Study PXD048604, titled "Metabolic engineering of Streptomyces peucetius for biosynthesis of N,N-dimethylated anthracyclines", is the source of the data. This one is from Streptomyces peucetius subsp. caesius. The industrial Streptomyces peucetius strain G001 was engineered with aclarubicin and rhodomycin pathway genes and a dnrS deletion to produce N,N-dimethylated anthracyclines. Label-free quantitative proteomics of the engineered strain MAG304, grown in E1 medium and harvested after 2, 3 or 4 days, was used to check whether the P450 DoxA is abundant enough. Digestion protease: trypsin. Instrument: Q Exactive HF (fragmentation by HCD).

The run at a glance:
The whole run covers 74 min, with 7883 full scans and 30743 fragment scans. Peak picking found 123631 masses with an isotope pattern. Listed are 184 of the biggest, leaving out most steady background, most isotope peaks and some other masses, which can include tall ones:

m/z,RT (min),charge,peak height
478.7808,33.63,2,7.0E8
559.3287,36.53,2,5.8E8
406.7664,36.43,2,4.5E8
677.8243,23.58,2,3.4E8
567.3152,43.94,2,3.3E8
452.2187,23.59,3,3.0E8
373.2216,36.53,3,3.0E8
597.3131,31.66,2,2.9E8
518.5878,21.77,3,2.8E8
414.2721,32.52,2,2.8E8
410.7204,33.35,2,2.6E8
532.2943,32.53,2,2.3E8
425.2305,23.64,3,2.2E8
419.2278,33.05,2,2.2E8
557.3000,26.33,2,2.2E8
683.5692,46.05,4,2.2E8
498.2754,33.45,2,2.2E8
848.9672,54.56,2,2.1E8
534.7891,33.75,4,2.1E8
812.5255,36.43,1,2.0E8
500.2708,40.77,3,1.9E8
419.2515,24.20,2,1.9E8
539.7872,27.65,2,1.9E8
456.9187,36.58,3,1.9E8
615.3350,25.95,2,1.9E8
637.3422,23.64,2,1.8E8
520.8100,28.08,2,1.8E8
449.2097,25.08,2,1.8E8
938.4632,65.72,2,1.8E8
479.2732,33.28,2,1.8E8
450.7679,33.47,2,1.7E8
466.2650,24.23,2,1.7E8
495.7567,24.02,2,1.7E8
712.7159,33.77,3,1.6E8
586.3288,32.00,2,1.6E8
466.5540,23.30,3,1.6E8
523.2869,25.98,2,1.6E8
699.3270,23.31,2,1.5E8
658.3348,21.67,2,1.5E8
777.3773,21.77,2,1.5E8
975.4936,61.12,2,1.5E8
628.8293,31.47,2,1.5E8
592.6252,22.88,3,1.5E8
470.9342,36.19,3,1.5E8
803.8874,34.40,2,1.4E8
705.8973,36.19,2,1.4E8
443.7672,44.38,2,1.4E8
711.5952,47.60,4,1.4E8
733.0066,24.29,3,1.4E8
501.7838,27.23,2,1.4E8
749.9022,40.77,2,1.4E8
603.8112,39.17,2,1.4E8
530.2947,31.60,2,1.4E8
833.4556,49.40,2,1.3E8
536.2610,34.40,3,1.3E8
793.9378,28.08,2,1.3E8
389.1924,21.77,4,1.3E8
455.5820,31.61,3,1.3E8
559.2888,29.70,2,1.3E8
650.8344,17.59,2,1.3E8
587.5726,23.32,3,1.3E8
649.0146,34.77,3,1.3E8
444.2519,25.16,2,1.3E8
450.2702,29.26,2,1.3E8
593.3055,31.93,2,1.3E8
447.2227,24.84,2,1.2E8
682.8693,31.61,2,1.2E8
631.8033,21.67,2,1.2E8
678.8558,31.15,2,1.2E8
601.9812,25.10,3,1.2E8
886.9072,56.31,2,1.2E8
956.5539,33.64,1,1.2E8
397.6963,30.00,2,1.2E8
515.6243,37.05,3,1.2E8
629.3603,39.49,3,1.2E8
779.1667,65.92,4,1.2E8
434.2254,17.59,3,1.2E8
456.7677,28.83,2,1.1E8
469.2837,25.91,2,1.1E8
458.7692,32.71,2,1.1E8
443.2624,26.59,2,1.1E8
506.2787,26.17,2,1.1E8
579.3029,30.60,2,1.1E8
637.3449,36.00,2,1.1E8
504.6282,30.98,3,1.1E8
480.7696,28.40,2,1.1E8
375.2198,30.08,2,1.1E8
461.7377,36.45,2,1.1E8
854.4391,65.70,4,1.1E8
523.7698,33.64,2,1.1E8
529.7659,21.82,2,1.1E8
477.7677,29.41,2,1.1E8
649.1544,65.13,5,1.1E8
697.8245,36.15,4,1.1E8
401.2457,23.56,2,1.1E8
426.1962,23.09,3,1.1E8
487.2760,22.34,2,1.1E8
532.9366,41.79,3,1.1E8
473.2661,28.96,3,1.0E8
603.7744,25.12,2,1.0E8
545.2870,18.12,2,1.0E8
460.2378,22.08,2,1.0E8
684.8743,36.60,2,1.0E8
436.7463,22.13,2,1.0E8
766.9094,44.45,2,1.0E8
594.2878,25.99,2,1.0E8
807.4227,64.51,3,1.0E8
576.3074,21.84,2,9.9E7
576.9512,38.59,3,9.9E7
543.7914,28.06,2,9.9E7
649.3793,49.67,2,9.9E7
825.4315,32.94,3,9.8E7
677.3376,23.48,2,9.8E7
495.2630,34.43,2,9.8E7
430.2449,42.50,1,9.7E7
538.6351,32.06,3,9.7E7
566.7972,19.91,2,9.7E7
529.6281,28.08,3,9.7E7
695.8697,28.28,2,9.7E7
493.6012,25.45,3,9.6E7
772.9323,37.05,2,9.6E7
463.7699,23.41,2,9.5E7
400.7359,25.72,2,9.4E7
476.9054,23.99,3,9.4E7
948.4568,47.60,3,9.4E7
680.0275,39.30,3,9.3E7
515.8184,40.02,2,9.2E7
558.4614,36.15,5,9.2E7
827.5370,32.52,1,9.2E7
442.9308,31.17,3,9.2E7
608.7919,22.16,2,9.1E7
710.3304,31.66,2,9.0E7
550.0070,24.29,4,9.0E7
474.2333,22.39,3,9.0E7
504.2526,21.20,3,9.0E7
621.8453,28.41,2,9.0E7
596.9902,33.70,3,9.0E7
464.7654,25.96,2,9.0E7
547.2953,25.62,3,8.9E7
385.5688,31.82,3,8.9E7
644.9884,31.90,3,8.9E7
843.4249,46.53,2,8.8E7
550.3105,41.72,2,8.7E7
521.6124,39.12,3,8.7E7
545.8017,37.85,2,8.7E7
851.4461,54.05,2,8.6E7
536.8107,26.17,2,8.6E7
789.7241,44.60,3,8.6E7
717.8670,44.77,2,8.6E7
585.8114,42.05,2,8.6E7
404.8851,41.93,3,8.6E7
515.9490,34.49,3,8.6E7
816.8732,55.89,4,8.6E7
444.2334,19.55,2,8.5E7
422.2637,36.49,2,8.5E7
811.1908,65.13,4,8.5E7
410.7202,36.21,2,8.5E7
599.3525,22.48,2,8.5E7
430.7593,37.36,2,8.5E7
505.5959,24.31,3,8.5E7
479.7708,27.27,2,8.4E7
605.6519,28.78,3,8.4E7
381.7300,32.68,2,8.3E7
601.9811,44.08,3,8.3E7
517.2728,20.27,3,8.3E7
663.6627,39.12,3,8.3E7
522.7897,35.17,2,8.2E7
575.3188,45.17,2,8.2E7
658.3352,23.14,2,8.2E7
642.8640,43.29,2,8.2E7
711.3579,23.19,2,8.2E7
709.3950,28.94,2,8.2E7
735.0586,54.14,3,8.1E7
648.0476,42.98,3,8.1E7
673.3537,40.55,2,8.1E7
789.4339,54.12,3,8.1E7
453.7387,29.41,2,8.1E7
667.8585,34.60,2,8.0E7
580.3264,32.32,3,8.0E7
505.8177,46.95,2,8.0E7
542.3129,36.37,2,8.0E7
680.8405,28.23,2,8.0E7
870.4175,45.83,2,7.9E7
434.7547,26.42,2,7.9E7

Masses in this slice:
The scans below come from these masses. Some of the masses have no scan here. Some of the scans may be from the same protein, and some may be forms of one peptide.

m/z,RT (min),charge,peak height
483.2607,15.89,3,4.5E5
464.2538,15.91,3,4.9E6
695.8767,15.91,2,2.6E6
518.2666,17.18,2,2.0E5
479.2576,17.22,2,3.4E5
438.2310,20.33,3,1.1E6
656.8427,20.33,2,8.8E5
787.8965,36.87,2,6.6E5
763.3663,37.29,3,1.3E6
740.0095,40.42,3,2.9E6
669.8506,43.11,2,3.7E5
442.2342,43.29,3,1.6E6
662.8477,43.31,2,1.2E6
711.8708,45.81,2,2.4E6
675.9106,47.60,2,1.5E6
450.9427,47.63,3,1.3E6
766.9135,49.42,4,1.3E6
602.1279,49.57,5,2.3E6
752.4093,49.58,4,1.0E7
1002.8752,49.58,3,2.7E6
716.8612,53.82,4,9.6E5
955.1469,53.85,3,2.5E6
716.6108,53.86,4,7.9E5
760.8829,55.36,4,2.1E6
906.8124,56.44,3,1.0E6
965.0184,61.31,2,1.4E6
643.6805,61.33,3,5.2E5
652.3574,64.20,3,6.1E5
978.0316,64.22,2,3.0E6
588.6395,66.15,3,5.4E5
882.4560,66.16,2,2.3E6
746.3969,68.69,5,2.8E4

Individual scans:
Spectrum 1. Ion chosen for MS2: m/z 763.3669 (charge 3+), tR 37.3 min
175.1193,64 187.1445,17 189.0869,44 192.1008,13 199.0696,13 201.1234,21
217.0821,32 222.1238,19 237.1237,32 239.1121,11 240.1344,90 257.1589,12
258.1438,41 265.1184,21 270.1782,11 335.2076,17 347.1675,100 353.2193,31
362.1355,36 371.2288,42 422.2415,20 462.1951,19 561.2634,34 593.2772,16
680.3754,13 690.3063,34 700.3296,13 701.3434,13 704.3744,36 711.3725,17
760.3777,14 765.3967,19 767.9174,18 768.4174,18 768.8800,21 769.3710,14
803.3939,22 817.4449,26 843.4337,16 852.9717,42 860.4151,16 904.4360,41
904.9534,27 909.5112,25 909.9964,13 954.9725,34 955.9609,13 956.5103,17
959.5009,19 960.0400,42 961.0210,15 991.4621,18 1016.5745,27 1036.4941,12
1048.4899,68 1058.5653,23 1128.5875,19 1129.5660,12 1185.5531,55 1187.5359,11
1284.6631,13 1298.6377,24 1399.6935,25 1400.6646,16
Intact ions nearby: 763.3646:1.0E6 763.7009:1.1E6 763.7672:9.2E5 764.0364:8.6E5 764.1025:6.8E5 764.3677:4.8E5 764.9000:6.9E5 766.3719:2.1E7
Marked peaks:
m/z 175.1193: y1
m/z 189.0869: a2
m/z 199.0696: b2-H2O
m/z 217.0821: b2
m/z 237.1237: TY-CO internal
m/z 239.1121: HT internal
m/z 265.1184: TY internal
m/z 347.1675: y3
m/z 362.1355: b3-H2O
m/z 462.1951: y4
m/z 561.2634: y5
m/z 593.2772: y11^2
m/z 690.3063: y6
m/z 768.8800: y14^2
m/z 803.3939: y7
m/z 904.4360: y8
m/z 904.9534: b17-H2O^2
m/z 954.9725: y18^2
m/z 991.4621: y9
m/z 1036.4941: y19^2
m/z 1048.4899: y10
m/z 1185.5531: y11
m/z 1298.6377: y12
m/z 1399.6935: y13
Best candidate: DTYTGTLHTLHGSTIEVDGDR - 99%

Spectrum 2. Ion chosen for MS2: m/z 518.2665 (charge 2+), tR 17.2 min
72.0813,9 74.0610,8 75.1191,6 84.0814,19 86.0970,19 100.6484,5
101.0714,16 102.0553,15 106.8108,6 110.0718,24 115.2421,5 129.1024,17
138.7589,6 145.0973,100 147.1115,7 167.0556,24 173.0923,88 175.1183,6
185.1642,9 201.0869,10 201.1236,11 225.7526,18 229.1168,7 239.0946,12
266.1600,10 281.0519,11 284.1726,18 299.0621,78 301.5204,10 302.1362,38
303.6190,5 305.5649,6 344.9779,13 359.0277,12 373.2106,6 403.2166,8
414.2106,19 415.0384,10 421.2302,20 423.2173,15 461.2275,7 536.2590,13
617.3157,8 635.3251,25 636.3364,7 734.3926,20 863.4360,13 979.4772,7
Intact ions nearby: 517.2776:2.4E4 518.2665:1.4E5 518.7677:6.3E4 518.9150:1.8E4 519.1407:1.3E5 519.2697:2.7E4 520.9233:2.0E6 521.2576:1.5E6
Marked peaks:
m/z 72.0813: V immonium
m/z 74.0610: a1
m/z 84.0814: K-NH3 immonium
m/z 102.0553: E immonium
m/z 110.0718: H immonium
m/z 129.1024: y1-H2O
m/z 145.0973: a2
m/z 147.1115: y1
m/z 173.0923: b2
m/z 201.0869: AE internal
m/z 201.1236: EV-CO internal
m/z 229.1168: EV internal
m/z 266.1600: y2-H2O
m/z 284.1726: y2
m/z 302.1362: b3
m/z 403.2166: y3-H2O
m/z 421.2302: y3
m/z 423.2173: y7-H2O^2
m/z 536.2590: y4
m/z 617.3157: y5-H2O
m/z 635.3251: y5
m/z 734.3926: y6
m/z 863.4360: y7
Best candidate: TAEVVDHHK - 99%
From: Large ribosomal subunit protein bL21 (rplU, A0ABY6I552)

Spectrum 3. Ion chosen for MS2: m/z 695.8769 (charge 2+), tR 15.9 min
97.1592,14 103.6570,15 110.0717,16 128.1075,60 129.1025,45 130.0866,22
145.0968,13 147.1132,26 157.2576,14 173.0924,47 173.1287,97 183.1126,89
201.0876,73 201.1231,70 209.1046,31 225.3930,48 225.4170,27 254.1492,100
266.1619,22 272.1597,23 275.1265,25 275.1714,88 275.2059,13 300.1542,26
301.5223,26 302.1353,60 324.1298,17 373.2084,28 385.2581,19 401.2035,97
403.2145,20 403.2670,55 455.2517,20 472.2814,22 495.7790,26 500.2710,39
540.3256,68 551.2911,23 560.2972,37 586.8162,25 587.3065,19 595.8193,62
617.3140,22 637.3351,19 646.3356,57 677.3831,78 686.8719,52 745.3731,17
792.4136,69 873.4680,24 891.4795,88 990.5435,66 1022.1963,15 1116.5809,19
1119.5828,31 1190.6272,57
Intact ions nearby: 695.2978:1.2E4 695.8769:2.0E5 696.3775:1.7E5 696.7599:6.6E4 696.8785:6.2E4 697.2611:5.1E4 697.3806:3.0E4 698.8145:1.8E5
Compared with scan 2, this peptide measures about 355.22 Da heavier. Shared peaks include that scan's y1. Shifted by that mass: scan 2's y4 to 891.4795 (y8 here), y5 to 990.5435 (y9 here).
Marked peaks:
m/z 110.0717: H immonium
m/z 129.1025: y1-H2O
m/z 130.0866: y1-NH3
m/z 145.0968: TA-CO internal
m/z 147.1132: y1
m/z 173.0924: TA internal
m/z 173.1287: a2
m/z 183.1126: b2-H2O
m/z 201.0876: AE internal
m/z 201.1231: b2
m/z 254.1492: b3-H2O
m/z 266.1619: HK internal
m/z 272.1597: b3
m/z 275.1265: HH internal
m/z 275.1714: y3
m/z 300.1542: AEV internal
m/z 302.1353: TAE internal
m/z 373.2084: a4
m/z 385.2581: y4-H2O
m/z 401.2035: b4
m/z 403.2670: y4
m/z 495.7790: y9^2
m/z 500.2710: b5
m/z 540.3256: y5
m/z 551.2911: y10-H2O^2
m/z 560.2972: y10^2
m/z 586.8162: y11-H2O^2
m/z 587.3065: b11^2
m/z 595.8193: y11^2
m/z 637.3351: y12-H2O^2
m/z 646.3356: y12^2
m/z 677.3831: y6
m/z 686.8719: parent-H2O^2
m/z 792.4136: y7
m/z 873.4680: y8-H2O
m/z 891.4795: y8
m/z 990.5435: y9
m/z 1116.5809: b10
m/z 1119.5828: y10
m/z 1190.6272: y11
Best candidate: VTAEVVDHHKGAK - 99%
From: Large ribosomal subunit protein bL21 (rplU, A0ABY6I552)

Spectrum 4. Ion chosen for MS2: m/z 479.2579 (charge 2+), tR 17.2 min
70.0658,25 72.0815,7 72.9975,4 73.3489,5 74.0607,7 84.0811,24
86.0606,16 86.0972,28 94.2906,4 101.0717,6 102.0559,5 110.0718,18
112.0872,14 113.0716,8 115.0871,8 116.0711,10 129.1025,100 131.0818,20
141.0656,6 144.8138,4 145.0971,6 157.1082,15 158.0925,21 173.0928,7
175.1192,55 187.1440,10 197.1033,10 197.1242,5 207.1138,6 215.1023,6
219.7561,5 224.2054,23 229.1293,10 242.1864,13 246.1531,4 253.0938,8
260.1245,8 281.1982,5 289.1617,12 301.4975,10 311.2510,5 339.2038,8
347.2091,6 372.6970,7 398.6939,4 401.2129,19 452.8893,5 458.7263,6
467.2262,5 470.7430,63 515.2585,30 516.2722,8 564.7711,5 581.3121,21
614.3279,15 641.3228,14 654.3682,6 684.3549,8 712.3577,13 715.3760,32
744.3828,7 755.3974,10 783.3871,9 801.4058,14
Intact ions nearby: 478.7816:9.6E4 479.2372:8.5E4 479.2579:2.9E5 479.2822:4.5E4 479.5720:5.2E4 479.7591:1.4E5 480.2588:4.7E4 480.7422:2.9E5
Marked peaks:
m/z 70.0658: P immonium
m/z 112.0872: R-NH3 immonium
m/z 157.1082: y1-H2O
m/z 158.0925: y1-NH3
m/z 175.1192: y1
m/z 197.1033: b2-NH3
m/z 229.1293: y2-NH3
m/z 246.1531: y2
m/z 372.6970: y8^2
m/z 401.2129: y9^2
m/z 470.7430: parent-NH3^2
m/z 641.3228: b7
m/z 712.3577: b8
m/z 744.3828: y8
m/z 755.3974: a9
m/z 783.3871: b9
m/z 801.4058: y9
Best candidate: RGPMGAAAAR - 98%
From: UDP-N-acetylmuramoyl-L-alanyl-D-glutamate--2,6-diaminopimelate ligase (murE, A0ABY6I3T1)

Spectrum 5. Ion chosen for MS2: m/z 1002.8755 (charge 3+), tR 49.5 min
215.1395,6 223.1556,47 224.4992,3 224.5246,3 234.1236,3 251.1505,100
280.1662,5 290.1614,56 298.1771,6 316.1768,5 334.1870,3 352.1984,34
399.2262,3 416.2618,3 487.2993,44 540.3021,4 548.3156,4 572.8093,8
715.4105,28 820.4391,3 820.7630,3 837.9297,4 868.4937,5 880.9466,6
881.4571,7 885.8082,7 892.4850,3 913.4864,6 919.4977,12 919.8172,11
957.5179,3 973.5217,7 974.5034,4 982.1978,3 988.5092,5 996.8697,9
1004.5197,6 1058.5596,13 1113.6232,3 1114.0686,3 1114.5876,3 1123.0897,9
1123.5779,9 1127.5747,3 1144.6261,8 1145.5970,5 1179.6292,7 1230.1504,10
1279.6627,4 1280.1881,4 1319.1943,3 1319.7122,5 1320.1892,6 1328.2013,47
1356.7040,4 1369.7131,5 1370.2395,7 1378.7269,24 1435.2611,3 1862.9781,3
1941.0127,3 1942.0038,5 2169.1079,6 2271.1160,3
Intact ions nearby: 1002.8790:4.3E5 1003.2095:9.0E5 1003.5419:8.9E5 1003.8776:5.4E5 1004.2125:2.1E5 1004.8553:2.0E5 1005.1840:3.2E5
Marked peaks:
m/z 215.1395: LT internal
m/z 223.1556: a2
m/z 251.1505: b2
m/z 280.1662: TPV-H2O internal
m/z 298.1771: TPV internal
m/z 316.1768: b6-H2O^2
m/z 334.1870: b3-H2O
m/z 352.1984: b3
m/z 399.2262: TPVT internal
m/z 416.2618: y4
m/z 487.2993: y5
m/z 540.3021: PVTLE internal
m/z 548.3156: b5
m/z 572.8093: y11^2
m/z 715.4105: y7
m/z 880.9466: y17^2
m/z 885.8082: y26^3
m/z 913.4864: y9-H2O
m/z 919.4977: y27^3
m/z 973.5217: y19^2
m/z 988.5092: y10
m/z 996.8697: parent-H2O^3
m/z 1058.5596: y21^2
m/z 1114.0686: y22-H2O^2
m/z 1114.5876: y22-NH3^2
m/z 1123.0897: y22^2
m/z 1127.5747: y11-NH3
m/z 1144.6261: y11
m/z 1179.6292: y23^2
m/z 1230.1504: y24^2
m/z 1279.6627: y25^2
m/z 1319.1943: y26-H2O^2
m/z 1319.7122: y26-NH3^2
m/z 1328.2013: y26^2
m/z 1369.7131: y27-H2O^2
m/z 1370.2395: y27-NH3^2
m/z 1378.7269: y27^2
m/z 1435.2611: y28^2
m/z 1862.9781: b18
Best candidate: HLTPVTLELGGKSPAFVDRGTDLDAVAAR - 99%

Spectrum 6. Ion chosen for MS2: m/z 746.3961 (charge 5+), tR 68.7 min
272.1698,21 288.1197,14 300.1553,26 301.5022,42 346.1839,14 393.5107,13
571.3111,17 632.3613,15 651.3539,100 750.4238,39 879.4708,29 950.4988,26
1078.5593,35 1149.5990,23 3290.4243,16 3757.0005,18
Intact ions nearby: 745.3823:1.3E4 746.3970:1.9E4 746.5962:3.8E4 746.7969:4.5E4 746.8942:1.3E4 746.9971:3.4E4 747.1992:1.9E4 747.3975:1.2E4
Marked peaks:
m/z 288.1197: ADT internal
m/z 300.1553: b3
m/z 571.3111: b6
m/z 651.3539: y5
m/z 750.4238: y6
m/z 879.4708: y7
m/z 950.4988: y8
m/z 1078.5593: y10
m/z 1149.5990: y11
Best candidate: LADTAVLTSDNPRGEDPLAILATMLAGAAEVPIHER - 60%
From: UDP-N-acetylmuramoyl-L-alanyl-D-glutamate--2,6-diaminopimelate ligase (murE, A0ABY6I3T1), if the peptide is right

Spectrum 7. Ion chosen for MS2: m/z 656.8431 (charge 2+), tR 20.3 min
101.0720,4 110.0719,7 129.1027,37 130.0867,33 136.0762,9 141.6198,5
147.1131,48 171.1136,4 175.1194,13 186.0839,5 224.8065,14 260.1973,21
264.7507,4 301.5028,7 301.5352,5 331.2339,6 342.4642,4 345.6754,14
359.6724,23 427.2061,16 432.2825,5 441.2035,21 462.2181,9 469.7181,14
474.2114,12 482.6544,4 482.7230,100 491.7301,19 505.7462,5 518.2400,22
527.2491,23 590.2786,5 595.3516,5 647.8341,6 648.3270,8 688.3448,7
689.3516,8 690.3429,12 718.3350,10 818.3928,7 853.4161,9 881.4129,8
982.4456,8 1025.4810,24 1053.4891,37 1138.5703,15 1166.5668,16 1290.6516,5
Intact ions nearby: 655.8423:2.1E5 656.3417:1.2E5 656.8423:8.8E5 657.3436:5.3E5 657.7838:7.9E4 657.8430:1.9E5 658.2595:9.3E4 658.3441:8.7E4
Marked peaks:
m/z 101.0720: Q immonium
m/z 110.0719: H immonium
m/z 129.1027: y1-H2O
m/z 130.0867: y1-NH3
m/z 136.0762: Y immonium
m/z 147.1131: y1
m/z 260.1973: y2
m/z 331.2339: y3
m/z 359.6724: b6^2
m/z 432.2825: y4
m/z 441.2035: b7^2
m/z 462.2181: b4
m/z 482.7230: b8-H2O^2
m/z 491.7301: b8^2
m/z 518.2400: b9-H2O^2
m/z 527.2491: b9^2
m/z 590.2786: b5
m/z 595.3516: y5
m/z 647.8341: parent-H2O^2
m/z 648.3270: parent-NH3^2
m/z 690.3429: a6
m/z 718.3350: b6
m/z 881.4129: b7
m/z 982.4456: b8
m/z 1053.4891: b9
m/z 1138.5703: a10
m/z 1166.5668: b10
Best candidate: [Gln->pyro-Glu]-QGHRQQYTAIK - 99%
From: Large ribosomal subunit protein bL21 (rplU, A0ABY6I552)

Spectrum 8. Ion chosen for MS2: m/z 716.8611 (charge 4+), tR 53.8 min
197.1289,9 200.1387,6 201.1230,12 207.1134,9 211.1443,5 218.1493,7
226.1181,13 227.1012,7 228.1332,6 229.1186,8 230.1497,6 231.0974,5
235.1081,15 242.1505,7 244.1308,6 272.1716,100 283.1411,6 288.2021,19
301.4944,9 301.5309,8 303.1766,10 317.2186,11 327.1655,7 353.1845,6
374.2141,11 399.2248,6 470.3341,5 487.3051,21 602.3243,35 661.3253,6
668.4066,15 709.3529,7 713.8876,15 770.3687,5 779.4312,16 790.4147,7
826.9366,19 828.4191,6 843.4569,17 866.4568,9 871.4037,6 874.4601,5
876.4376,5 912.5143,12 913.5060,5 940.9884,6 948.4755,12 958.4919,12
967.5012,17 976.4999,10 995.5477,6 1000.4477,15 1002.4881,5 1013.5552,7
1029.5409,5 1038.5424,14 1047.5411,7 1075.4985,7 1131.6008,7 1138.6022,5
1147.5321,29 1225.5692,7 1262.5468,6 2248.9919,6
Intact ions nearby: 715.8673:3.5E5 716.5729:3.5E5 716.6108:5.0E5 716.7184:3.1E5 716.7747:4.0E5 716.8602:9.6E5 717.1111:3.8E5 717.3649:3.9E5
Marked peaks:
m/z 200.1387: y2-H2O
m/z 201.1230: y2-NH3
m/z 207.1134: a2
m/z 218.1493: y2
m/z 228.1332: GVA internal
m/z 235.1081: b2
m/z 317.2186: y3
m/z 327.1655: PGTA internal
m/z 399.2248: EGIV internal
m/z 779.4312: y7
m/z 790.4147: b8
m/z 866.4568: y8
m/z 948.4755: b10
m/z 958.4919: y19^2
m/z 967.5012: y9
m/z 1029.5409: b11-H2O
m/z 1038.5424: y10
m/z 1047.5411: b11
Best candidate: YATKPGTATGVADFGGMTVATSYEGIVAK isolated at M+1 - 90%

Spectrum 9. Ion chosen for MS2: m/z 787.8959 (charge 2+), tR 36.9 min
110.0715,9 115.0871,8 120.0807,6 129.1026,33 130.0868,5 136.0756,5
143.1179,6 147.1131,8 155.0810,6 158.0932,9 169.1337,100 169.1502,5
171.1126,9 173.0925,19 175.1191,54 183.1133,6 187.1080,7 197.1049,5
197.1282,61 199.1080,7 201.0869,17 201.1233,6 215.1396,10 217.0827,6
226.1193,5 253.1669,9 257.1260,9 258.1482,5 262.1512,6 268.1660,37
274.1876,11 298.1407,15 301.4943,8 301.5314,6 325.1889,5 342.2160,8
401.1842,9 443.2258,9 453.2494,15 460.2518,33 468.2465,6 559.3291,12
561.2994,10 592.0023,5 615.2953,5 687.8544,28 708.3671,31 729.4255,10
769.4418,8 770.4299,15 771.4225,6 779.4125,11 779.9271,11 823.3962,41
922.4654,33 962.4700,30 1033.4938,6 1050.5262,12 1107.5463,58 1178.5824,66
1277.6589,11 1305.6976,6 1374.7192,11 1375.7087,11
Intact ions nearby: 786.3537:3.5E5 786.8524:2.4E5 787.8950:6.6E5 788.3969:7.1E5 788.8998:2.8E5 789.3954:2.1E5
Marked peaks:
m/z 120.0807: F immonium
m/z 143.1179: VA-CO internal
m/z 158.0932: y1-NH3
m/z 169.1337: PV-CO internal
m/z 171.1126: VA internal
m/z 173.0925: a2
m/z 175.1191: y1
m/z 197.1282: PV internal
m/z 199.1080: TP internal
m/z 201.0869: b2
m/z 257.1260: AGQ internal
m/z 262.1512: y2
m/z 268.1660: PVA internal
m/z 298.1407: b3
m/z 325.1889: PVAG internal
m/z 443.2258: y4-NH3
m/z 453.2494: PVAGQ internal
m/z 460.2518: y4
m/z 468.2465: b5
m/z 561.2994: y5
m/z 687.8544: y13^2
m/z 708.3671: y6
m/z 823.3962: y7
m/z 922.4654: y8
m/z 1033.4938: y9-NH3
m/z 1050.5262: y9
m/z 1107.5463: y10
m/z 1178.5824: y11
m/z 1277.6589: y12
Best candidate: AEPVAGQVDFTPTSR - 99%

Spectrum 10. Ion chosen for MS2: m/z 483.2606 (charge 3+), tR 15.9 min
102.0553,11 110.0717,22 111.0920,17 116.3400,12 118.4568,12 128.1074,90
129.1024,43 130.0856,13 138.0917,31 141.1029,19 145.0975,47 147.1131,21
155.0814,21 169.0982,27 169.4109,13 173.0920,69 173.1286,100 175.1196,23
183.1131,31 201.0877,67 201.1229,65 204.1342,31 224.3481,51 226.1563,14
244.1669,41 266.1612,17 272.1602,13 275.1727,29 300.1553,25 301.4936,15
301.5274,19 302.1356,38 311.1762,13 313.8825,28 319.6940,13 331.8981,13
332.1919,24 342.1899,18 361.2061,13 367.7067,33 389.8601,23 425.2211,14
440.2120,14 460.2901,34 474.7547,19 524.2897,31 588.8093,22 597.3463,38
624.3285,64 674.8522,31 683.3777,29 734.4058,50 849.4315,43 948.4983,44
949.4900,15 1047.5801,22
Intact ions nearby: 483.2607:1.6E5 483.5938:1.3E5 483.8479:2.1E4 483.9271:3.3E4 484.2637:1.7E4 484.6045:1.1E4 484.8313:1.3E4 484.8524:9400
Relative to scan 3, this peptide measures about 57.02 Da heavier. The peaks in common include scan 3's b2, b3, y1 and y3. Moved by the same mass: that scan's y4 to 460.2901, y5 to 597.3463, y6 to 734.4058, y7 to 849.4315, y8 to 948.4983.
Marked peaks:
m/z 102.0553: E immonium
m/z 110.0717: H immonium
m/z 129.1024: y1-H2O
m/z 130.0856: y1-NH3
m/z 138.0917: y3^2
m/z 145.0975: TA-CO internal
m/z 147.1131: y1
m/z 155.0814: TA-H2O internal
m/z 173.0920: TA internal
m/z 173.1286: a2
m/z 183.1131: b2-H2O
m/z 201.0877: AE internal
m/z 201.1229: b2
m/z 244.1669: a3
m/z 272.1602: b3
m/z 275.1727: y3
m/z 300.1553: AEV internal
m/z 302.1356: TAE internal
m/z 367.7067: y6^2
m/z 425.2211: y7^2
m/z 460.2901: y4
m/z 474.7547: y8^2
m/z 524.2897: y9^2
m/z 588.8093: y10^2
m/z 597.3463: y5
m/z 624.3285: y11^2
m/z 674.8522: y12^2
m/z 734.4058: y6
m/z 849.4315: y7
m/z 948.4983: y8
m/z 1047.5801: y9
Best candidate: VTAEVVDHHK[Carbamidomethyl]GAK - 60%; else VTAEVVDHH[Carbamidomethyl]KGAK - 5%
Positional isomers that this scan does not fully resolve.
From: Large ribosomal subunit protein bL21 (rplU, A0ABY6I552), if the peptide is right

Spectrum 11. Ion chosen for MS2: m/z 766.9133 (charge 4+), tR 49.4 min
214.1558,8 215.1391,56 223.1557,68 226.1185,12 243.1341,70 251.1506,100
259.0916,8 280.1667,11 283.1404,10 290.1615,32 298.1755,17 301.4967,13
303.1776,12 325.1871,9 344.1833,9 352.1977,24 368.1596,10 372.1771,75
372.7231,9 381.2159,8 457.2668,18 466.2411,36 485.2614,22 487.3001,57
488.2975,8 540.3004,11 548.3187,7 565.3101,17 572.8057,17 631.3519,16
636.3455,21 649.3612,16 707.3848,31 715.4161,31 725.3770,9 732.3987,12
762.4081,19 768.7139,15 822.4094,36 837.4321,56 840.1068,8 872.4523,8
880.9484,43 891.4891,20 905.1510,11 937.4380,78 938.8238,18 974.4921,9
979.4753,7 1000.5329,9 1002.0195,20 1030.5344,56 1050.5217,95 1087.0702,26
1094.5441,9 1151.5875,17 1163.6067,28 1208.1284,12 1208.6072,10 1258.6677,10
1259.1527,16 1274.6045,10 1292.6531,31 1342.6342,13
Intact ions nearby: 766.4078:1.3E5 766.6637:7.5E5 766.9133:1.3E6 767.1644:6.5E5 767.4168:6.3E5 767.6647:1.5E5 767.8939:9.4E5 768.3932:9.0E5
Marked peaks:
m/z 215.1391: LT internal
m/z 223.1557: a2
m/z 243.1341: LE internal
m/z 251.1506: b2
m/z 280.1667: TPV-H2O internal
m/z 298.1755: TPV internal
m/z 325.1871: b6^2
m/z 344.1833: TLE internal
m/z 352.1977: b3
m/z 372.7231: b7-H2O^2
m/z 457.2668: TLEL internal
m/z 466.2411: y9^2
m/z 487.3001: y5
m/z 540.3004: PVTLE internal
m/z 548.3187: b5
m/z 572.8057: y11^2
m/z 631.3519: b6-H2O
m/z 649.3612: b6
m/z 715.4161: y7
m/z 725.3770: y21^3
m/z 762.4081: parent-H2O^4
m/z 837.4321: y16^2
m/z 872.4523: y17-NH3^2
m/z 880.9484: y17^2
m/z 891.4891: b8
m/z 905.1510: y26^3
m/z 938.8238: y27^3
m/z 1030.5344: b19-NH3^2
m/z 1208.6072: y23^2
m/z 1259.1527: y24^2
Best candidate: HLTPVTLELGGK[Carboxymethyl]SPAFVDRGTDLDAVAAR - 30%

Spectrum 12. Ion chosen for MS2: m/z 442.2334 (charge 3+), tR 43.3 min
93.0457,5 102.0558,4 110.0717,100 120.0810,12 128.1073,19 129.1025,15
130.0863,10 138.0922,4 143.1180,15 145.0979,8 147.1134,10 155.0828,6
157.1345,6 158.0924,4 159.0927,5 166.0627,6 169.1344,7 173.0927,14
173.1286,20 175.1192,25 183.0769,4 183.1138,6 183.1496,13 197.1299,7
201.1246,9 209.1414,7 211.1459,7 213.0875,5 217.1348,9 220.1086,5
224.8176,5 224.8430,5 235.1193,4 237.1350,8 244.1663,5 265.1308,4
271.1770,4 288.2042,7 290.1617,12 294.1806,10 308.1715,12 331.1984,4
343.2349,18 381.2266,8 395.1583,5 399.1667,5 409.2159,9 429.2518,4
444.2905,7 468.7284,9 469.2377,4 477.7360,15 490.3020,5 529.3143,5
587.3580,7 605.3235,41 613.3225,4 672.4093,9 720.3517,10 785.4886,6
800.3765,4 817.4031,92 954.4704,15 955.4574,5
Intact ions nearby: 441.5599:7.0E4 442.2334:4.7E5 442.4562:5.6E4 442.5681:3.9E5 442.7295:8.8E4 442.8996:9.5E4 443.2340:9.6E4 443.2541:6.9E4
Marked peaks:
m/z 110.0717: H immonium
m/z 145.0979: TA-CO internal
m/z 155.0828: TA-H2O internal
m/z 158.0924: y1-NH3
m/z 159.0927: W immonium
m/z 173.0927: TA internal
m/z 173.1286: a2
m/z 175.1192: y1
m/z 183.1138: b2-H2O
m/z 201.1246: b2
m/z 209.1414: VH-CO internal
m/z 213.0875: PD internal
m/z 235.1193: HP internal
m/z 237.1350: VH internal
m/z 244.1663: a3
m/z 271.1770: y2-NH3
m/z 288.2042: y2
m/z 308.1715: AVH internal
m/z 399.1667: PDW internal
m/z 468.7284: y7-H2O^2
m/z 477.7360: y7^2
m/z 605.3235: y4
m/z 720.3517: y5
m/z 800.3765: y6-NH3
m/z 817.4031: y6
m/z 954.4704: y7
Best candidate: VTAVHPDWMLR - 99%

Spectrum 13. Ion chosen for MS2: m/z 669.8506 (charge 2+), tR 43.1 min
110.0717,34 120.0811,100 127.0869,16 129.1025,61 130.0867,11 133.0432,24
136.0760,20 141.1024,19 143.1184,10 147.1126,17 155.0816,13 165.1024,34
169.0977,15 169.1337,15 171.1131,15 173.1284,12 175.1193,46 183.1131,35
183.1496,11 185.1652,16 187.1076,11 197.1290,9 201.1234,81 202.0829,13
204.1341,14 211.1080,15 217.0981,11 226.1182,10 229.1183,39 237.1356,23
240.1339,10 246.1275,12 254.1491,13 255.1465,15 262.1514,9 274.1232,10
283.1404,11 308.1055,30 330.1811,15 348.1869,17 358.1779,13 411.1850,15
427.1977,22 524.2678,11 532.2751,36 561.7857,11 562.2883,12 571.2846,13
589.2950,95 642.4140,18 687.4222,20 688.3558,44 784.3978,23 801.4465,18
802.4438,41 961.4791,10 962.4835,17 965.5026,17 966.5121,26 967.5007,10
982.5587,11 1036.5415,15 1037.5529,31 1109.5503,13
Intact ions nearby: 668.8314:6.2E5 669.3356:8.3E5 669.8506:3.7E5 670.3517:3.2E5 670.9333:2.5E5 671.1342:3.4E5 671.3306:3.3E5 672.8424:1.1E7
Marked peaks:
m/z 136.0760: Y immonium
m/z 175.1193: y1
m/z 202.0829: b3
m/z 262.1514: y2
m/z 283.1404: b4-H2O
m/z 687.4222: y6
m/z 802.4438: y7
m/z 965.5026: y8
m/z 966.5121: y8 M+1
m/z 1036.5415: y9
m/z 1037.5529: y9 M+1
Best candidate: GGSVAYDALLQSR isolated at M+2 - 90%
From: MurR/RpiR family transcriptional regulator (OGH68_02660, A0ABY6I3M7)

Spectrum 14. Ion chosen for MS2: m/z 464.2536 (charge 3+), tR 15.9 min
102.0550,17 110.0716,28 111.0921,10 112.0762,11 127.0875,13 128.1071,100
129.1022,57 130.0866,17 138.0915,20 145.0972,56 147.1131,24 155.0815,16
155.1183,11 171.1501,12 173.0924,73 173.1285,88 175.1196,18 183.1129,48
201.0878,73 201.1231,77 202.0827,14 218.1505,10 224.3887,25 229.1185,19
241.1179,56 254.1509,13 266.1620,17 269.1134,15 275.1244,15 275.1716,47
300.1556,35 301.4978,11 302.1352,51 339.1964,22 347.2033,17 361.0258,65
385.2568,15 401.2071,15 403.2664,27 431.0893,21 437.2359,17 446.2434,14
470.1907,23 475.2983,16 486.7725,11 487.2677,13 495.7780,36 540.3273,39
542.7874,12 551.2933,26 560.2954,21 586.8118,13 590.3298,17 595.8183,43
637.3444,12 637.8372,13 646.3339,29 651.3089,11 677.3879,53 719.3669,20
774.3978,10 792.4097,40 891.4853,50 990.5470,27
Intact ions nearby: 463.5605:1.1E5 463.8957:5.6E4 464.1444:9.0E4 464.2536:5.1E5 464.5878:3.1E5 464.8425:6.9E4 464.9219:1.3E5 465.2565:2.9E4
Same neutral mass as scan 3, in a different charge state and at about the same time. Recurring here: scan 3's y6, y7, y8, y9, y9^2, y10^2, y11^2 and y12^2.
Marked peaks:
m/z 102.0550: E immonium
m/z 110.0716: H immonium
m/z 129.1022: y1-H2O
m/z 130.0866: y1-NH3
m/z 138.0915: y3^2
m/z 145.0972: TA-CO internal
m/z 147.1131: y1
m/z 155.0815: TA-H2O internal
m/z 173.0924: TA internal
m/z 173.1285: a2
m/z 183.1129: b2-H2O
m/z 201.0878: AE internal
m/z 201.1231: b2
m/z 218.1505: y2
m/z 229.1185: EV internal
m/z 254.1509: b3-H2O
m/z 266.1620: HK internal
m/z 275.1244: HH internal
m/z 275.1716: y3
m/z 300.1556: AEV internal
m/z 302.1352: TAE internal
m/z 339.1964: y6^2
m/z 385.2568: y4-H2O
m/z 401.2071: b4
m/z 403.2664: y4
m/z 437.2359: y8-H2O^2
m/z 446.2434: y8^2
m/z 486.7725: y9-H2O^2
m/z 487.2677: y9-NH3^2
m/z 495.7780: y9^2
m/z 540.3273: y5
m/z 551.2933: y10-H2O^2
m/z 560.2954: y10^2
m/z 586.8118: y11-H2O^2
m/z 595.8183: y11^2
m/z 637.3444: y12-H2O^2
m/z 637.8372: y12-NH3^2
m/z 646.3339: y12^2
m/z 677.3879: y6
m/z 774.3978: y7-H2O
m/z 792.4097: y7
m/z 891.4853: y8
m/z 990.5470: y9
Best candidate: VTAEVVDHHKGAK - 99%
From: Large ribosomal subunit protein bL21 (rplU, A0ABY6I552)

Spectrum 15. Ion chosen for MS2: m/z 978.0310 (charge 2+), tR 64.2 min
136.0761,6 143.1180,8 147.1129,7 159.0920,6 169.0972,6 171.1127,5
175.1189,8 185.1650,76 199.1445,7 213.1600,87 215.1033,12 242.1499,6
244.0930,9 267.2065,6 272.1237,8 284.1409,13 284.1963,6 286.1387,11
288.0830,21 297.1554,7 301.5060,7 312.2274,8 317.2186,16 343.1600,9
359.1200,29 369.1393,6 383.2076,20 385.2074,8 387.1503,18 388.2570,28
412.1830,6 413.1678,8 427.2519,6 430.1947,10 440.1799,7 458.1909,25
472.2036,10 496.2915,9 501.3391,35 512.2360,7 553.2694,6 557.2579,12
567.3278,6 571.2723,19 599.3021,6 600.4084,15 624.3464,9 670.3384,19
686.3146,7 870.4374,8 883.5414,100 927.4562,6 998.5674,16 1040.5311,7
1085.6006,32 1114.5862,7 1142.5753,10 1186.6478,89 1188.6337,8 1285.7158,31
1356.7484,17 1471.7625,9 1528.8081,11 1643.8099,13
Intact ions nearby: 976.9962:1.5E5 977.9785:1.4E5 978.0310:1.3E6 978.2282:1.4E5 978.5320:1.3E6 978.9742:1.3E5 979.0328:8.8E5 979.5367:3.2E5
Marked peaks:
m/z 143.1180: AV-CO internal
m/z 147.1129: y1
m/z 159.0920: W immonium
m/z 171.1127: AV internal
m/z 185.1650: a2
m/z 199.1445: VV internal
m/z 213.1600: b2
m/z 215.1033: VD internal
m/z 242.1499: LAG internal
m/z 244.0930: GDA internal
m/z 272.1237: VDG internal
m/z 284.1409: PW internal
m/z 284.1963: VLA internal
m/z 286.1387: DAV internal
m/z 288.0830: DGD internal
m/z 312.2274: b3
m/z 317.2186: y3
m/z 343.1600: GDAV internal
m/z 359.1200: DGDA internal
m/z 383.2076: PWV internal
m/z 387.1503: VDGD internal
m/z 388.2570: y4
m/z 427.2519: b4
m/z 496.2915: PWVL internal
m/z 501.3391: y5
m/z 567.3278: PWVLA internal
m/z 599.3021: b6
m/z 600.4084: y6
m/z 624.3464: PWVLAG internal
m/z 670.3384: b7
m/z 883.5414: y8
m/z 998.5674: y9
m/z 1085.6006: y10
m/z 1186.6478: y11
m/z 1285.7158: y12
m/z 1356.7484: y13
m/z 1528.8081: y15
Best candidate: LVVDGDAVTSDPWVLAGIK - 99%
From: Large ribosomal subunit protein bL21 (rplU, A0ABY6I552)

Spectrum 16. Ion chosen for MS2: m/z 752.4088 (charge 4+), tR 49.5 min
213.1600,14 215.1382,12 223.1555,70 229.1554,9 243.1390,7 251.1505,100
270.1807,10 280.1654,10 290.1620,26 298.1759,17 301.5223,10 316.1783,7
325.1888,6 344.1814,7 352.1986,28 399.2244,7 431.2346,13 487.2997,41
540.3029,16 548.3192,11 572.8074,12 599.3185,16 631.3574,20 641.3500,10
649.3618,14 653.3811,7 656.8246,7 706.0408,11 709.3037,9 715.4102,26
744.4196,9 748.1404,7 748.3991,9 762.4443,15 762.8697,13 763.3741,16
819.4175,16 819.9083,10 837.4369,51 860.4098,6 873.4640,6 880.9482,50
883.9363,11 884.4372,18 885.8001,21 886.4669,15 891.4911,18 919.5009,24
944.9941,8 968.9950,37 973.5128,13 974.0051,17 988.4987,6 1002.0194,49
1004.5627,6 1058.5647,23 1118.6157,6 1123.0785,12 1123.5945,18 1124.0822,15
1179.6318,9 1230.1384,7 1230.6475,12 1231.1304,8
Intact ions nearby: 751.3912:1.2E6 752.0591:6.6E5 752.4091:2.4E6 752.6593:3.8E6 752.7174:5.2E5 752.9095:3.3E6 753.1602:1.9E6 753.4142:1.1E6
Same neutral mass as scan 5, at another charge and at about the same time. Shared peaks include that scan's y17^2, y19^2, y21^2, y22^2, y23^2, y24^2, y26^3 and y27^3.
Marked peaks:
m/z 215.1382: LT internal
m/z 223.1555: a2
m/z 251.1505: b2
m/z 280.1654: TPV-H2O internal
m/z 298.1759: TPV internal
m/z 316.1783: b6-H2O^2
m/z 325.1888: b6^2
m/z 344.1814: TLE internal
m/z 352.1986: b3
m/z 399.2244: TPVT internal
m/z 431.2346: b4-H2O
m/z 487.2997: y5
m/z 540.3029: PVTLE internal
m/z 548.3192: b5
m/z 572.8074: y11^2
m/z 631.3574: b6-H2O
m/z 649.3618: b6
m/z 706.0408: y21^3
m/z 715.4102: y7
m/z 748.1404: parent-NH3^4
m/z 762.4443: b7
m/z 837.4369: y16^2
m/z 880.9482: y17^2
m/z 885.8001: y26^3
m/z 891.4911: b8
m/z 919.5009: y27^3
m/z 944.9941: y18^2
m/z 973.5128: y19^2
m/z 988.4987: y10
m/z 1002.0194: y20^2
m/z 1004.5627: b9
m/z 1058.5647: y21^2
m/z 1118.6157: b11
m/z 1123.0785: y22^2
m/z 1179.6318: y23^2
m/z 1230.1384: y24^2
m/z 1230.6475: y24^2 M+1
Best candidate: HLTPVTLELGGKSPAFVDRGTDLDAVAAR - 99%

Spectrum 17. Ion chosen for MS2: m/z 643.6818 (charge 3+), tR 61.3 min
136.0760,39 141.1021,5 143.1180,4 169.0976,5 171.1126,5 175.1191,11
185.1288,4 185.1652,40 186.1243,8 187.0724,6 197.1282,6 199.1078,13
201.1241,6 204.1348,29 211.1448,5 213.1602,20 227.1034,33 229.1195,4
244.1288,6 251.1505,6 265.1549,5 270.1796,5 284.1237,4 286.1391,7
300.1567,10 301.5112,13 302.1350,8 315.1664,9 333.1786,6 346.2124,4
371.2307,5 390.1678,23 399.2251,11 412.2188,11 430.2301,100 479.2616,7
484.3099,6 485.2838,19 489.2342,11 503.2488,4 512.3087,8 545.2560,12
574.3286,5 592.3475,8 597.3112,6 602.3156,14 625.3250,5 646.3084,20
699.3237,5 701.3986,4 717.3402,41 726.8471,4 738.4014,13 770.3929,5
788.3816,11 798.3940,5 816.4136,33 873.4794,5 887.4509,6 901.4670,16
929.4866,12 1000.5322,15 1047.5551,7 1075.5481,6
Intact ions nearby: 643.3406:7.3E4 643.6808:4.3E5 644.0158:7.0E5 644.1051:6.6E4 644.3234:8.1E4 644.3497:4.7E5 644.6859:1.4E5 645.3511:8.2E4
Marked peaks:
m/z 136.0760: Y immonium
m/z 143.1180: VA-CO internal
m/z 171.1126: VA internal
m/z 185.1652: a2
m/z 186.1243: y2-H2O
m/z 187.0724: GE internal
m/z 199.1078: PE-CO internal
m/z 204.1348: y2
m/z 211.1448: LP internal
m/z 213.1602: b2
m/z 227.1034: PE internal
m/z 270.1796: b3
m/z 284.1237: PEG internal
m/z 286.1391: VGE internal
m/z 300.1567: GEL internal
m/z 315.1664: y3-H2O
m/z 333.1786: y3
m/z 371.2307: a4
m/z 390.1678: PEY internal
m/z 399.2251: b4
m/z 412.2188: y4-H2O
m/z 430.2301: y4
m/z 484.3099: a5
m/z 489.2342: PEYV internal
m/z 503.2488: LPEY internal
m/z 512.3087: b5
m/z 545.2560: y5
m/z 602.3156: PEYVL internal
m/z 646.3084: y6
m/z 699.3237: y7-H2O
m/z 717.3402: y7
m/z 738.4014: b7
m/z 798.3940: y8-H2O
m/z 816.4136: y8
m/z 901.4670: b8
m/z 929.4866: y9
m/z 1000.5322: b9
Best candidate: IVGELPEYVLVATDPEGK - 99%

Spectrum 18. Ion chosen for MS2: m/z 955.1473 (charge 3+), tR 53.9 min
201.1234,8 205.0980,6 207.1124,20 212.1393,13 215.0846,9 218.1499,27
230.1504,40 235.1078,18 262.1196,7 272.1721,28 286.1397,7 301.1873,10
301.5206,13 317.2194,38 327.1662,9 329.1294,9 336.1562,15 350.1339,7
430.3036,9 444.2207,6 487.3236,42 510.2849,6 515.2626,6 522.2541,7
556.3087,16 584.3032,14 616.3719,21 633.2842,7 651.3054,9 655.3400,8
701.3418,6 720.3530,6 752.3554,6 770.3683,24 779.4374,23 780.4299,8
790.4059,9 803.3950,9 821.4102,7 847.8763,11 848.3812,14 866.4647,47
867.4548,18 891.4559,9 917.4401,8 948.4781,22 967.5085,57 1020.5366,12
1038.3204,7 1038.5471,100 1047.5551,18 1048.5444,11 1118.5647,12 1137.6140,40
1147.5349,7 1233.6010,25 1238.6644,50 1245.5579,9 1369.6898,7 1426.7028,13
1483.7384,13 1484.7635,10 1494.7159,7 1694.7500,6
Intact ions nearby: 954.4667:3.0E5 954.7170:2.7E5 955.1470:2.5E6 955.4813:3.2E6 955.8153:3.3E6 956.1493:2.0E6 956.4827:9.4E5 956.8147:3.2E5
Marked peaks:
m/z 201.1234: y2-NH3
m/z 205.0980: FG internal
m/z 207.1124: a2
m/z 212.1393: TK-H2O internal
m/z 218.1499: y2
m/z 230.1504: TK internal
m/z 235.1078: b2
m/z 262.1196: FGG internal
m/z 286.1397: VAD internal
m/z 301.1873: ATK internal
m/z 317.2194: y3
m/z 327.1662: PGTA internal
m/z 336.1562: b3
m/z 350.1339: YEG internal
m/z 430.3036: y4
m/z 487.3236: y5
m/z 515.2626: b11-H2O^2
m/z 616.3719: y6
m/z 779.4374: y7
m/z 790.4059: b8
m/z 866.4647: y8
m/z 891.4559: b9
m/z 948.4781: b10
m/z 967.5085: y9
m/z 1020.5366: y10-H2O
m/z 1038.5471: y10
m/z 1047.5551: b11
m/z 1118.5647: b12
m/z 1137.6140: y11
m/z 1233.6010: b13
m/z 1238.6644: y12
m/z 1369.6898: y13
m/z 1426.7028: y14
m/z 1483.7384: y15
m/z 1494.7159: b16
Best candidate: YATKPGTATGVADFGGMTVATSYEGIVAK - 99%

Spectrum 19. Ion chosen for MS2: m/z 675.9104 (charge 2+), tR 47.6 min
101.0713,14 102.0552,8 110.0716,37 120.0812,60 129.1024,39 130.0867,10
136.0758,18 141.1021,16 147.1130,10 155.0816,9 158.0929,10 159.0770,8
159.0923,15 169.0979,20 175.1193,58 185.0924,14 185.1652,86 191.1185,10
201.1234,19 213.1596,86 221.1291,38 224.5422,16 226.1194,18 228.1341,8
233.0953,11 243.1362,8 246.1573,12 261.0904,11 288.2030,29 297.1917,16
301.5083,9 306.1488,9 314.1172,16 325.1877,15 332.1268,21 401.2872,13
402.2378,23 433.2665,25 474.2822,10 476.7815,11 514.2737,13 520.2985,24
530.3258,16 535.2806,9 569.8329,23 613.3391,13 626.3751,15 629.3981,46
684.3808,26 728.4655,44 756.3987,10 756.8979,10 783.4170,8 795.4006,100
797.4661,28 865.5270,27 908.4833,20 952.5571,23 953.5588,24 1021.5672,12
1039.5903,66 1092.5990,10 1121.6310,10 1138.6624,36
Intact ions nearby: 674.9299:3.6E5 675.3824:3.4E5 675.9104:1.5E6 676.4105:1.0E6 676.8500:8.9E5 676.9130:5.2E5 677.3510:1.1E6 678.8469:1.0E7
Marked peaks:
m/z 102.0552: E immonium
m/z 110.0716: H immonium
m/z 158.0929: y1-NH3
m/z 175.1193: y1
m/z 185.1652: a2
m/z 213.1596: b2
m/z 243.1362: EL internal
m/z 288.2030: y2
m/z 401.2872: y3
m/z 402.2378: b8-H2O^2
m/z 433.2665: y7^2
m/z 476.7815: y8^2
m/z 520.2985: y9^2
m/z 530.3258: y4
m/z 569.8329: y10^2
m/z 626.3751: y11^2
m/z 629.3981: y5
m/z 728.4655: y6
m/z 865.5270: y7
m/z 952.5571: y8
m/z 953.5588: y8 M+1
m/z 1039.5903: y9
m/z 1121.6310: y10-NH3
m/z 1138.6624: y10
Best candidate: VLVSSHVVELLR - 99%
Probably mixed in: EMALLPYTSTAR, charge 2, m/z 676.85; its peaks: y2 246.1573, b2 261.0904, b3 332.1268, y5 535.2806, y7 795.4006, y8 908.4833, y9 1021.5672, y10 1092.5990

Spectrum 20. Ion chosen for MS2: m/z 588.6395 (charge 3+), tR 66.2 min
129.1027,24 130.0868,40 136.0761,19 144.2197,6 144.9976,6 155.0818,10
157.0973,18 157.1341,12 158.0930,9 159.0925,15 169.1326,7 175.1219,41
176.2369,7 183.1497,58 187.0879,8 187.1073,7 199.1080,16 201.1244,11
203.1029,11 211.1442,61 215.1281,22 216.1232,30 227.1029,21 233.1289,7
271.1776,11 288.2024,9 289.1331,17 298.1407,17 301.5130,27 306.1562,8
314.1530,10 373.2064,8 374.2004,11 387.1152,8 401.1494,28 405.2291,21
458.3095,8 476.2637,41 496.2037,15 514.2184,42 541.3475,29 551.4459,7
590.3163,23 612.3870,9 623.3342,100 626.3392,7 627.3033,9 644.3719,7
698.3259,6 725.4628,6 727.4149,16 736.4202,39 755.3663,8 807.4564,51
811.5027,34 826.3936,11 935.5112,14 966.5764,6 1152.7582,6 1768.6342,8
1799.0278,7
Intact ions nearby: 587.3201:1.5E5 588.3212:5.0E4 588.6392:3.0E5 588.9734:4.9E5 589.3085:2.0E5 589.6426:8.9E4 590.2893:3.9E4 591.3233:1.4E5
Marked peaks:
m/z 158.0930: y1-NH3
m/z 175.1219: y1
m/z 203.1029: b2
m/z 289.1331: y2-NH3
m/z 298.1407: PEA internal
m/z 306.1562: y2
m/z 405.2291: y3
m/z 476.2637: y4
m/z 514.2184: PEATD internal
m/z 623.3342: y5
m/z 627.3033: PEATDL internal
m/z 736.4202: y6
m/z 807.4564: y7
m/z 935.5112: y8
Best candidate: TTPEATDLQALFAVMR - 99%
From: UDP-N-acetylmuramoyl-L-alanyl-D-glutamate--2,6-diaminopimelate ligase (murE, A0ABY6I3T1)

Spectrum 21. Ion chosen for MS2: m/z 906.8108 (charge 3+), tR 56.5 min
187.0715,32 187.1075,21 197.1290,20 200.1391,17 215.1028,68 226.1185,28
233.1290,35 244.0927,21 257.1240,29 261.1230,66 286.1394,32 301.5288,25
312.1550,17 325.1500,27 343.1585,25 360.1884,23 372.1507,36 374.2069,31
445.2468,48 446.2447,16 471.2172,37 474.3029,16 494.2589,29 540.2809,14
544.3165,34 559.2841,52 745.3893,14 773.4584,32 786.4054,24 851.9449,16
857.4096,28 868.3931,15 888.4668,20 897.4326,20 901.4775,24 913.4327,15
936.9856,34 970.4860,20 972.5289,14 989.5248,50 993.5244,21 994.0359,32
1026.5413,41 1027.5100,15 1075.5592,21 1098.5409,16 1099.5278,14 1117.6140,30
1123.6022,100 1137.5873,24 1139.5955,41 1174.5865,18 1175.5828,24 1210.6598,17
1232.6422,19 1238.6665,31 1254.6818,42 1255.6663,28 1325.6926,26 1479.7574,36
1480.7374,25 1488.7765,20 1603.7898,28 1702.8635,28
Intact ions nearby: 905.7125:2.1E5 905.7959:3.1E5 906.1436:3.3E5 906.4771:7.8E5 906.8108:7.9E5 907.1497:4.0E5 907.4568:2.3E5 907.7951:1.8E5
Marked peaks:
m/z 187.1075: a2
m/z 215.1028: b2
m/z 244.0927: DAG internal
m/z 257.1240: AGQ internal
m/z 286.1394: b3
m/z 325.1500: b4-H2O
m/z 343.1585: b4
m/z 372.1507: DAGQ internal
m/z 374.2069: PYL internal
m/z 445.2468: PYLA internal
m/z 471.2172: b5
m/z 474.3029: y4
m/z 773.4584: y7
m/z 851.9449: y15^2
m/z 888.4668: y8
m/z 897.4326: b9-H2O
m/z 901.4775: y16^2
m/z 936.9856: y17^2
m/z 989.5248: y9
m/z 993.5244: y18^2
m/z 1117.6140: y10
m/z 1123.6022: y20^2
m/z 1254.6818: y11
m/z 1325.6926: y12
m/z 1488.7765: y13
m/z 1603.7898: y14
m/z 1702.8635: y15
Best candidate: VDAGQPYLAVVDYAHKTDAVESVLR isolated at M+2 - 99%
From: UDP-N-acetylmuramoyl-L-alanyl-D-glutamate--2,6-diaminopimelate ligase (murE, A0ABY6I3T1)

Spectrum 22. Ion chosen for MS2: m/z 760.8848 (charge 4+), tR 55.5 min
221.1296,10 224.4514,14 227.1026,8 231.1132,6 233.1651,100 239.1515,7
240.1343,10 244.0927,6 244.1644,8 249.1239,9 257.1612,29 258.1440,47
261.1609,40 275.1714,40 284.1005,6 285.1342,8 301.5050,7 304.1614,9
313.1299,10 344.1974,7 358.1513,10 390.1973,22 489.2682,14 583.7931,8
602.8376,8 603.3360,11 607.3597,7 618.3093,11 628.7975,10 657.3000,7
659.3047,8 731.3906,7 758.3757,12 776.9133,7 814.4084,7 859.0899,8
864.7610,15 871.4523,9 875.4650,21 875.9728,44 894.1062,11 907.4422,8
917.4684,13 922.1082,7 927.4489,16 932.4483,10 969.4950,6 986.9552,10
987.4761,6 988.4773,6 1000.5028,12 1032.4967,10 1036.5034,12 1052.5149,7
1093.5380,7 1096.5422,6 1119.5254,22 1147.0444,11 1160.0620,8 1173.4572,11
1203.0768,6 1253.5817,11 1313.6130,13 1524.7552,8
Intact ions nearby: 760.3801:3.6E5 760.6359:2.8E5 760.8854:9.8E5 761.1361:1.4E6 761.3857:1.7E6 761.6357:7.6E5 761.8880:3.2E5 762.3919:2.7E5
Marked peaks:
m/z 221.1296: FT-CO internal
m/z 227.1026: PE internal
m/z 231.1132: FT-H2O internal
m/z 233.1651: a2
m/z 244.0927: DQ internal
m/z 249.1239: FT internal
m/z 257.1612: y2-H2O
m/z 258.1440: y2-NH3
m/z 261.1609: b2
m/z 275.1714: y2
m/z 344.1974: b3-H2O
m/z 390.1973: y3
m/z 489.2682: y4
m/z 618.3093: y5
m/z 628.7975: y10^2
m/z 657.3000: y11^2
m/z 731.3906: y6
m/z 864.7610: y23^3
m/z 917.4684: b8
m/z 927.4489: y25^3
m/z 1032.4967: y8
m/z 1119.5254: y9
m/z 1147.0444: b21-NH3^2
m/z 1313.6130: y11
Best candidate: IFTSPEELRAGVGEQLGHSDWLEVDQK - 90%

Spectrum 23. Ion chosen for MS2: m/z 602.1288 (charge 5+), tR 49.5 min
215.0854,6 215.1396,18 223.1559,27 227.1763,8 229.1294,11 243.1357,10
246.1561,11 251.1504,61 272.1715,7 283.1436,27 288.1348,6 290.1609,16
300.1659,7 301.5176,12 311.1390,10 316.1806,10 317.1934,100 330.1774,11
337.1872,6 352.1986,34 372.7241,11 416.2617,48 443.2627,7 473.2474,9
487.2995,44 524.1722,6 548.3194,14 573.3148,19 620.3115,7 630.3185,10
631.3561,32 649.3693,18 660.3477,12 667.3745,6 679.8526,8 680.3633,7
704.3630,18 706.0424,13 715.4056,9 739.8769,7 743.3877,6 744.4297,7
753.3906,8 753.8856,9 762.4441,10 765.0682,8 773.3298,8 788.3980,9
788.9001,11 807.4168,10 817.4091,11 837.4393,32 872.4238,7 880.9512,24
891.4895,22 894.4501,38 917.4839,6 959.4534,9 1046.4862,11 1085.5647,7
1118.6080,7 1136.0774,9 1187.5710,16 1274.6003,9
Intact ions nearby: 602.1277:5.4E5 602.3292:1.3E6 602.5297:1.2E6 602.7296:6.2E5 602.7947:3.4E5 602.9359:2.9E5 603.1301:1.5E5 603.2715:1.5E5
The same neutral mass as scan 16, in a different charge state and at about the same time. Recurring here: scan 16's b7, b8, b11, y5, y7, y16^2, y17^2 and y21^3.
Marked peaks:
m/z 215.1396: LT internal
m/z 223.1559: a2
m/z 229.1294: y2-NH3
m/z 243.1357: LE internal
m/z 246.1561: y2
m/z 251.1504: b2
m/z 300.1659: y3-NH3
m/z 316.1806: b6-H2O^2
m/z 317.1934: y3
m/z 330.1774: GGKS internal
m/z 352.1986: b3
m/z 372.7241: b7-H2O^2
m/z 416.2617: y4
m/z 487.2995: y5
m/z 548.3194: b5
m/z 630.3185: y12^2
m/z 631.3561: b6-H2O
m/z 649.3693: b6
m/z 667.3745: b13^2
m/z 679.8526: y13^2
m/z 706.0424: y21^3
m/z 715.4056: y7
m/z 744.4297: b7-H2O
m/z 753.3906: y14^2
m/z 753.8856: y14^2 M+1
m/z 762.4441: b7
m/z 788.9001: y15^2
m/z 837.4393: y16^2
m/z 872.4238: y17-NH3^2
m/z 880.9512: y17^2
m/z 891.4895: b8
m/z 1118.6080: b11
Best candidate: HLTPVTLELGGKSPAFVDRGTDLDAVAAR - 99%

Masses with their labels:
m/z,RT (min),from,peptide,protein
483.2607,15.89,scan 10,VTAEVVDHHK[Carbamidomethyl]GAK (uncertain),"rplU, if the peptide is right"
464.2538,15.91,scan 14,VTAEVVDHHKGAK,rplU
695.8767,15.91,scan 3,VTAEVVDHHKGAK,rplU
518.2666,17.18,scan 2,TAEVVDHHK,rplU
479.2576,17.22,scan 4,RGPMGAAAAR,murE
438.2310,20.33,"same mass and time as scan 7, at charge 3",[Gln->pyro-Glu]-QGHRQQYTAIK,rplU
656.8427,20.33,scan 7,[Gln->pyro-Glu]-QGHRQQYTAIK,rplU
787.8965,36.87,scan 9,AEPVAGQVDFTPTSR,-
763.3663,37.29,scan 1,DTYTGTLHTLHGSTIEVDGDR,-
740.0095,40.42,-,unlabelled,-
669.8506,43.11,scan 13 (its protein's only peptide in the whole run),GGSVAYDALLQSR isolated at M+2,MurR/RpiR family transcriptional regulator (A0ABY6I3M7) (rests on one peptide)
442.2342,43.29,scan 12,VTAVHPDWMLR,-
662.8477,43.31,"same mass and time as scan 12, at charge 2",VTAVHPDWMLR,-
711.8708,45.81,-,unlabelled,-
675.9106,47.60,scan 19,VLVSSHVVELLR,-
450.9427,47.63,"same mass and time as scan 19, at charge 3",VLVSSHVVELLR,-
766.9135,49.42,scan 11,HLTPVTLELGGK[Carboxymethyl]SPAFVDRGTDLDAVAAR (only a guess),-
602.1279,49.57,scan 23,HLTPVTLELGGKSPAFVDRGTDLDAVAAR,-
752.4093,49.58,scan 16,HLTPVTLELGGKSPAFVDRGTDLDAVAAR,-
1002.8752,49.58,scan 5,HLTPVTLELGGKSPAFVDRGTDLDAVAAR,-
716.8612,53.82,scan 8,YATKPGTATGVADFGGMTVATSYEGIVAK isolated at M+1,-
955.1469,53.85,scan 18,YATKPGTATGVADFGGMTVATSYEGIVAK,-
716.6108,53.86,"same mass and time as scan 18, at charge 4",YATKPGTATGVADFGGMTVATSYEGIVAK,-
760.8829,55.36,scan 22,IFTSPEELRAGVGEQLGHSDWLEVDQK,-
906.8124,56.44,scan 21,VDAGQPYLAVVDYAHKTDAVESVLR isolated at M+2,murE
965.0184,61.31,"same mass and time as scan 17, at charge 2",IVGELPEYVLVATDPEGK,-
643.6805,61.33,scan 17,IVGELPEYVLVATDPEGK,-
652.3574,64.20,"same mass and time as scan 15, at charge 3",LVVDGDAVTSDPWVLAGIK,rplU
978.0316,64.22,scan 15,LVVDGDAVTSDPWVLAGIK,rplU
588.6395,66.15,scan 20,TTPEATDLQALFAVMR,murE
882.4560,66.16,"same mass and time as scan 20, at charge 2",TTPEATDLQALFAVMR,murE
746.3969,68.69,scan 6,LADTAVLTSDNPRGEDPLAILATMLAGAAEVPIHER (uncertain),"murE, if the peptide is right"

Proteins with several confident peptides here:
- Scans 2, 3, 7, 14 and 15: 4 peptides of Large ribosomal subunit protein bL21 (rplU, A0ABY6I552). These scans cover residues 40-71 and 87-97 of its 106 residues. Scan 10 may belong here too.
- Scans 4, 20 and 21: 3 peptides of UDP-N-acetylmuramoyl-L-alanyl-D-glutamate--2,6-diaminopimelate ligase (murE, A0ABY6I3T1). These scans cover residues 211-226, 396-420 and 445-454 of its 560 residues. Scan 6 may belong here too.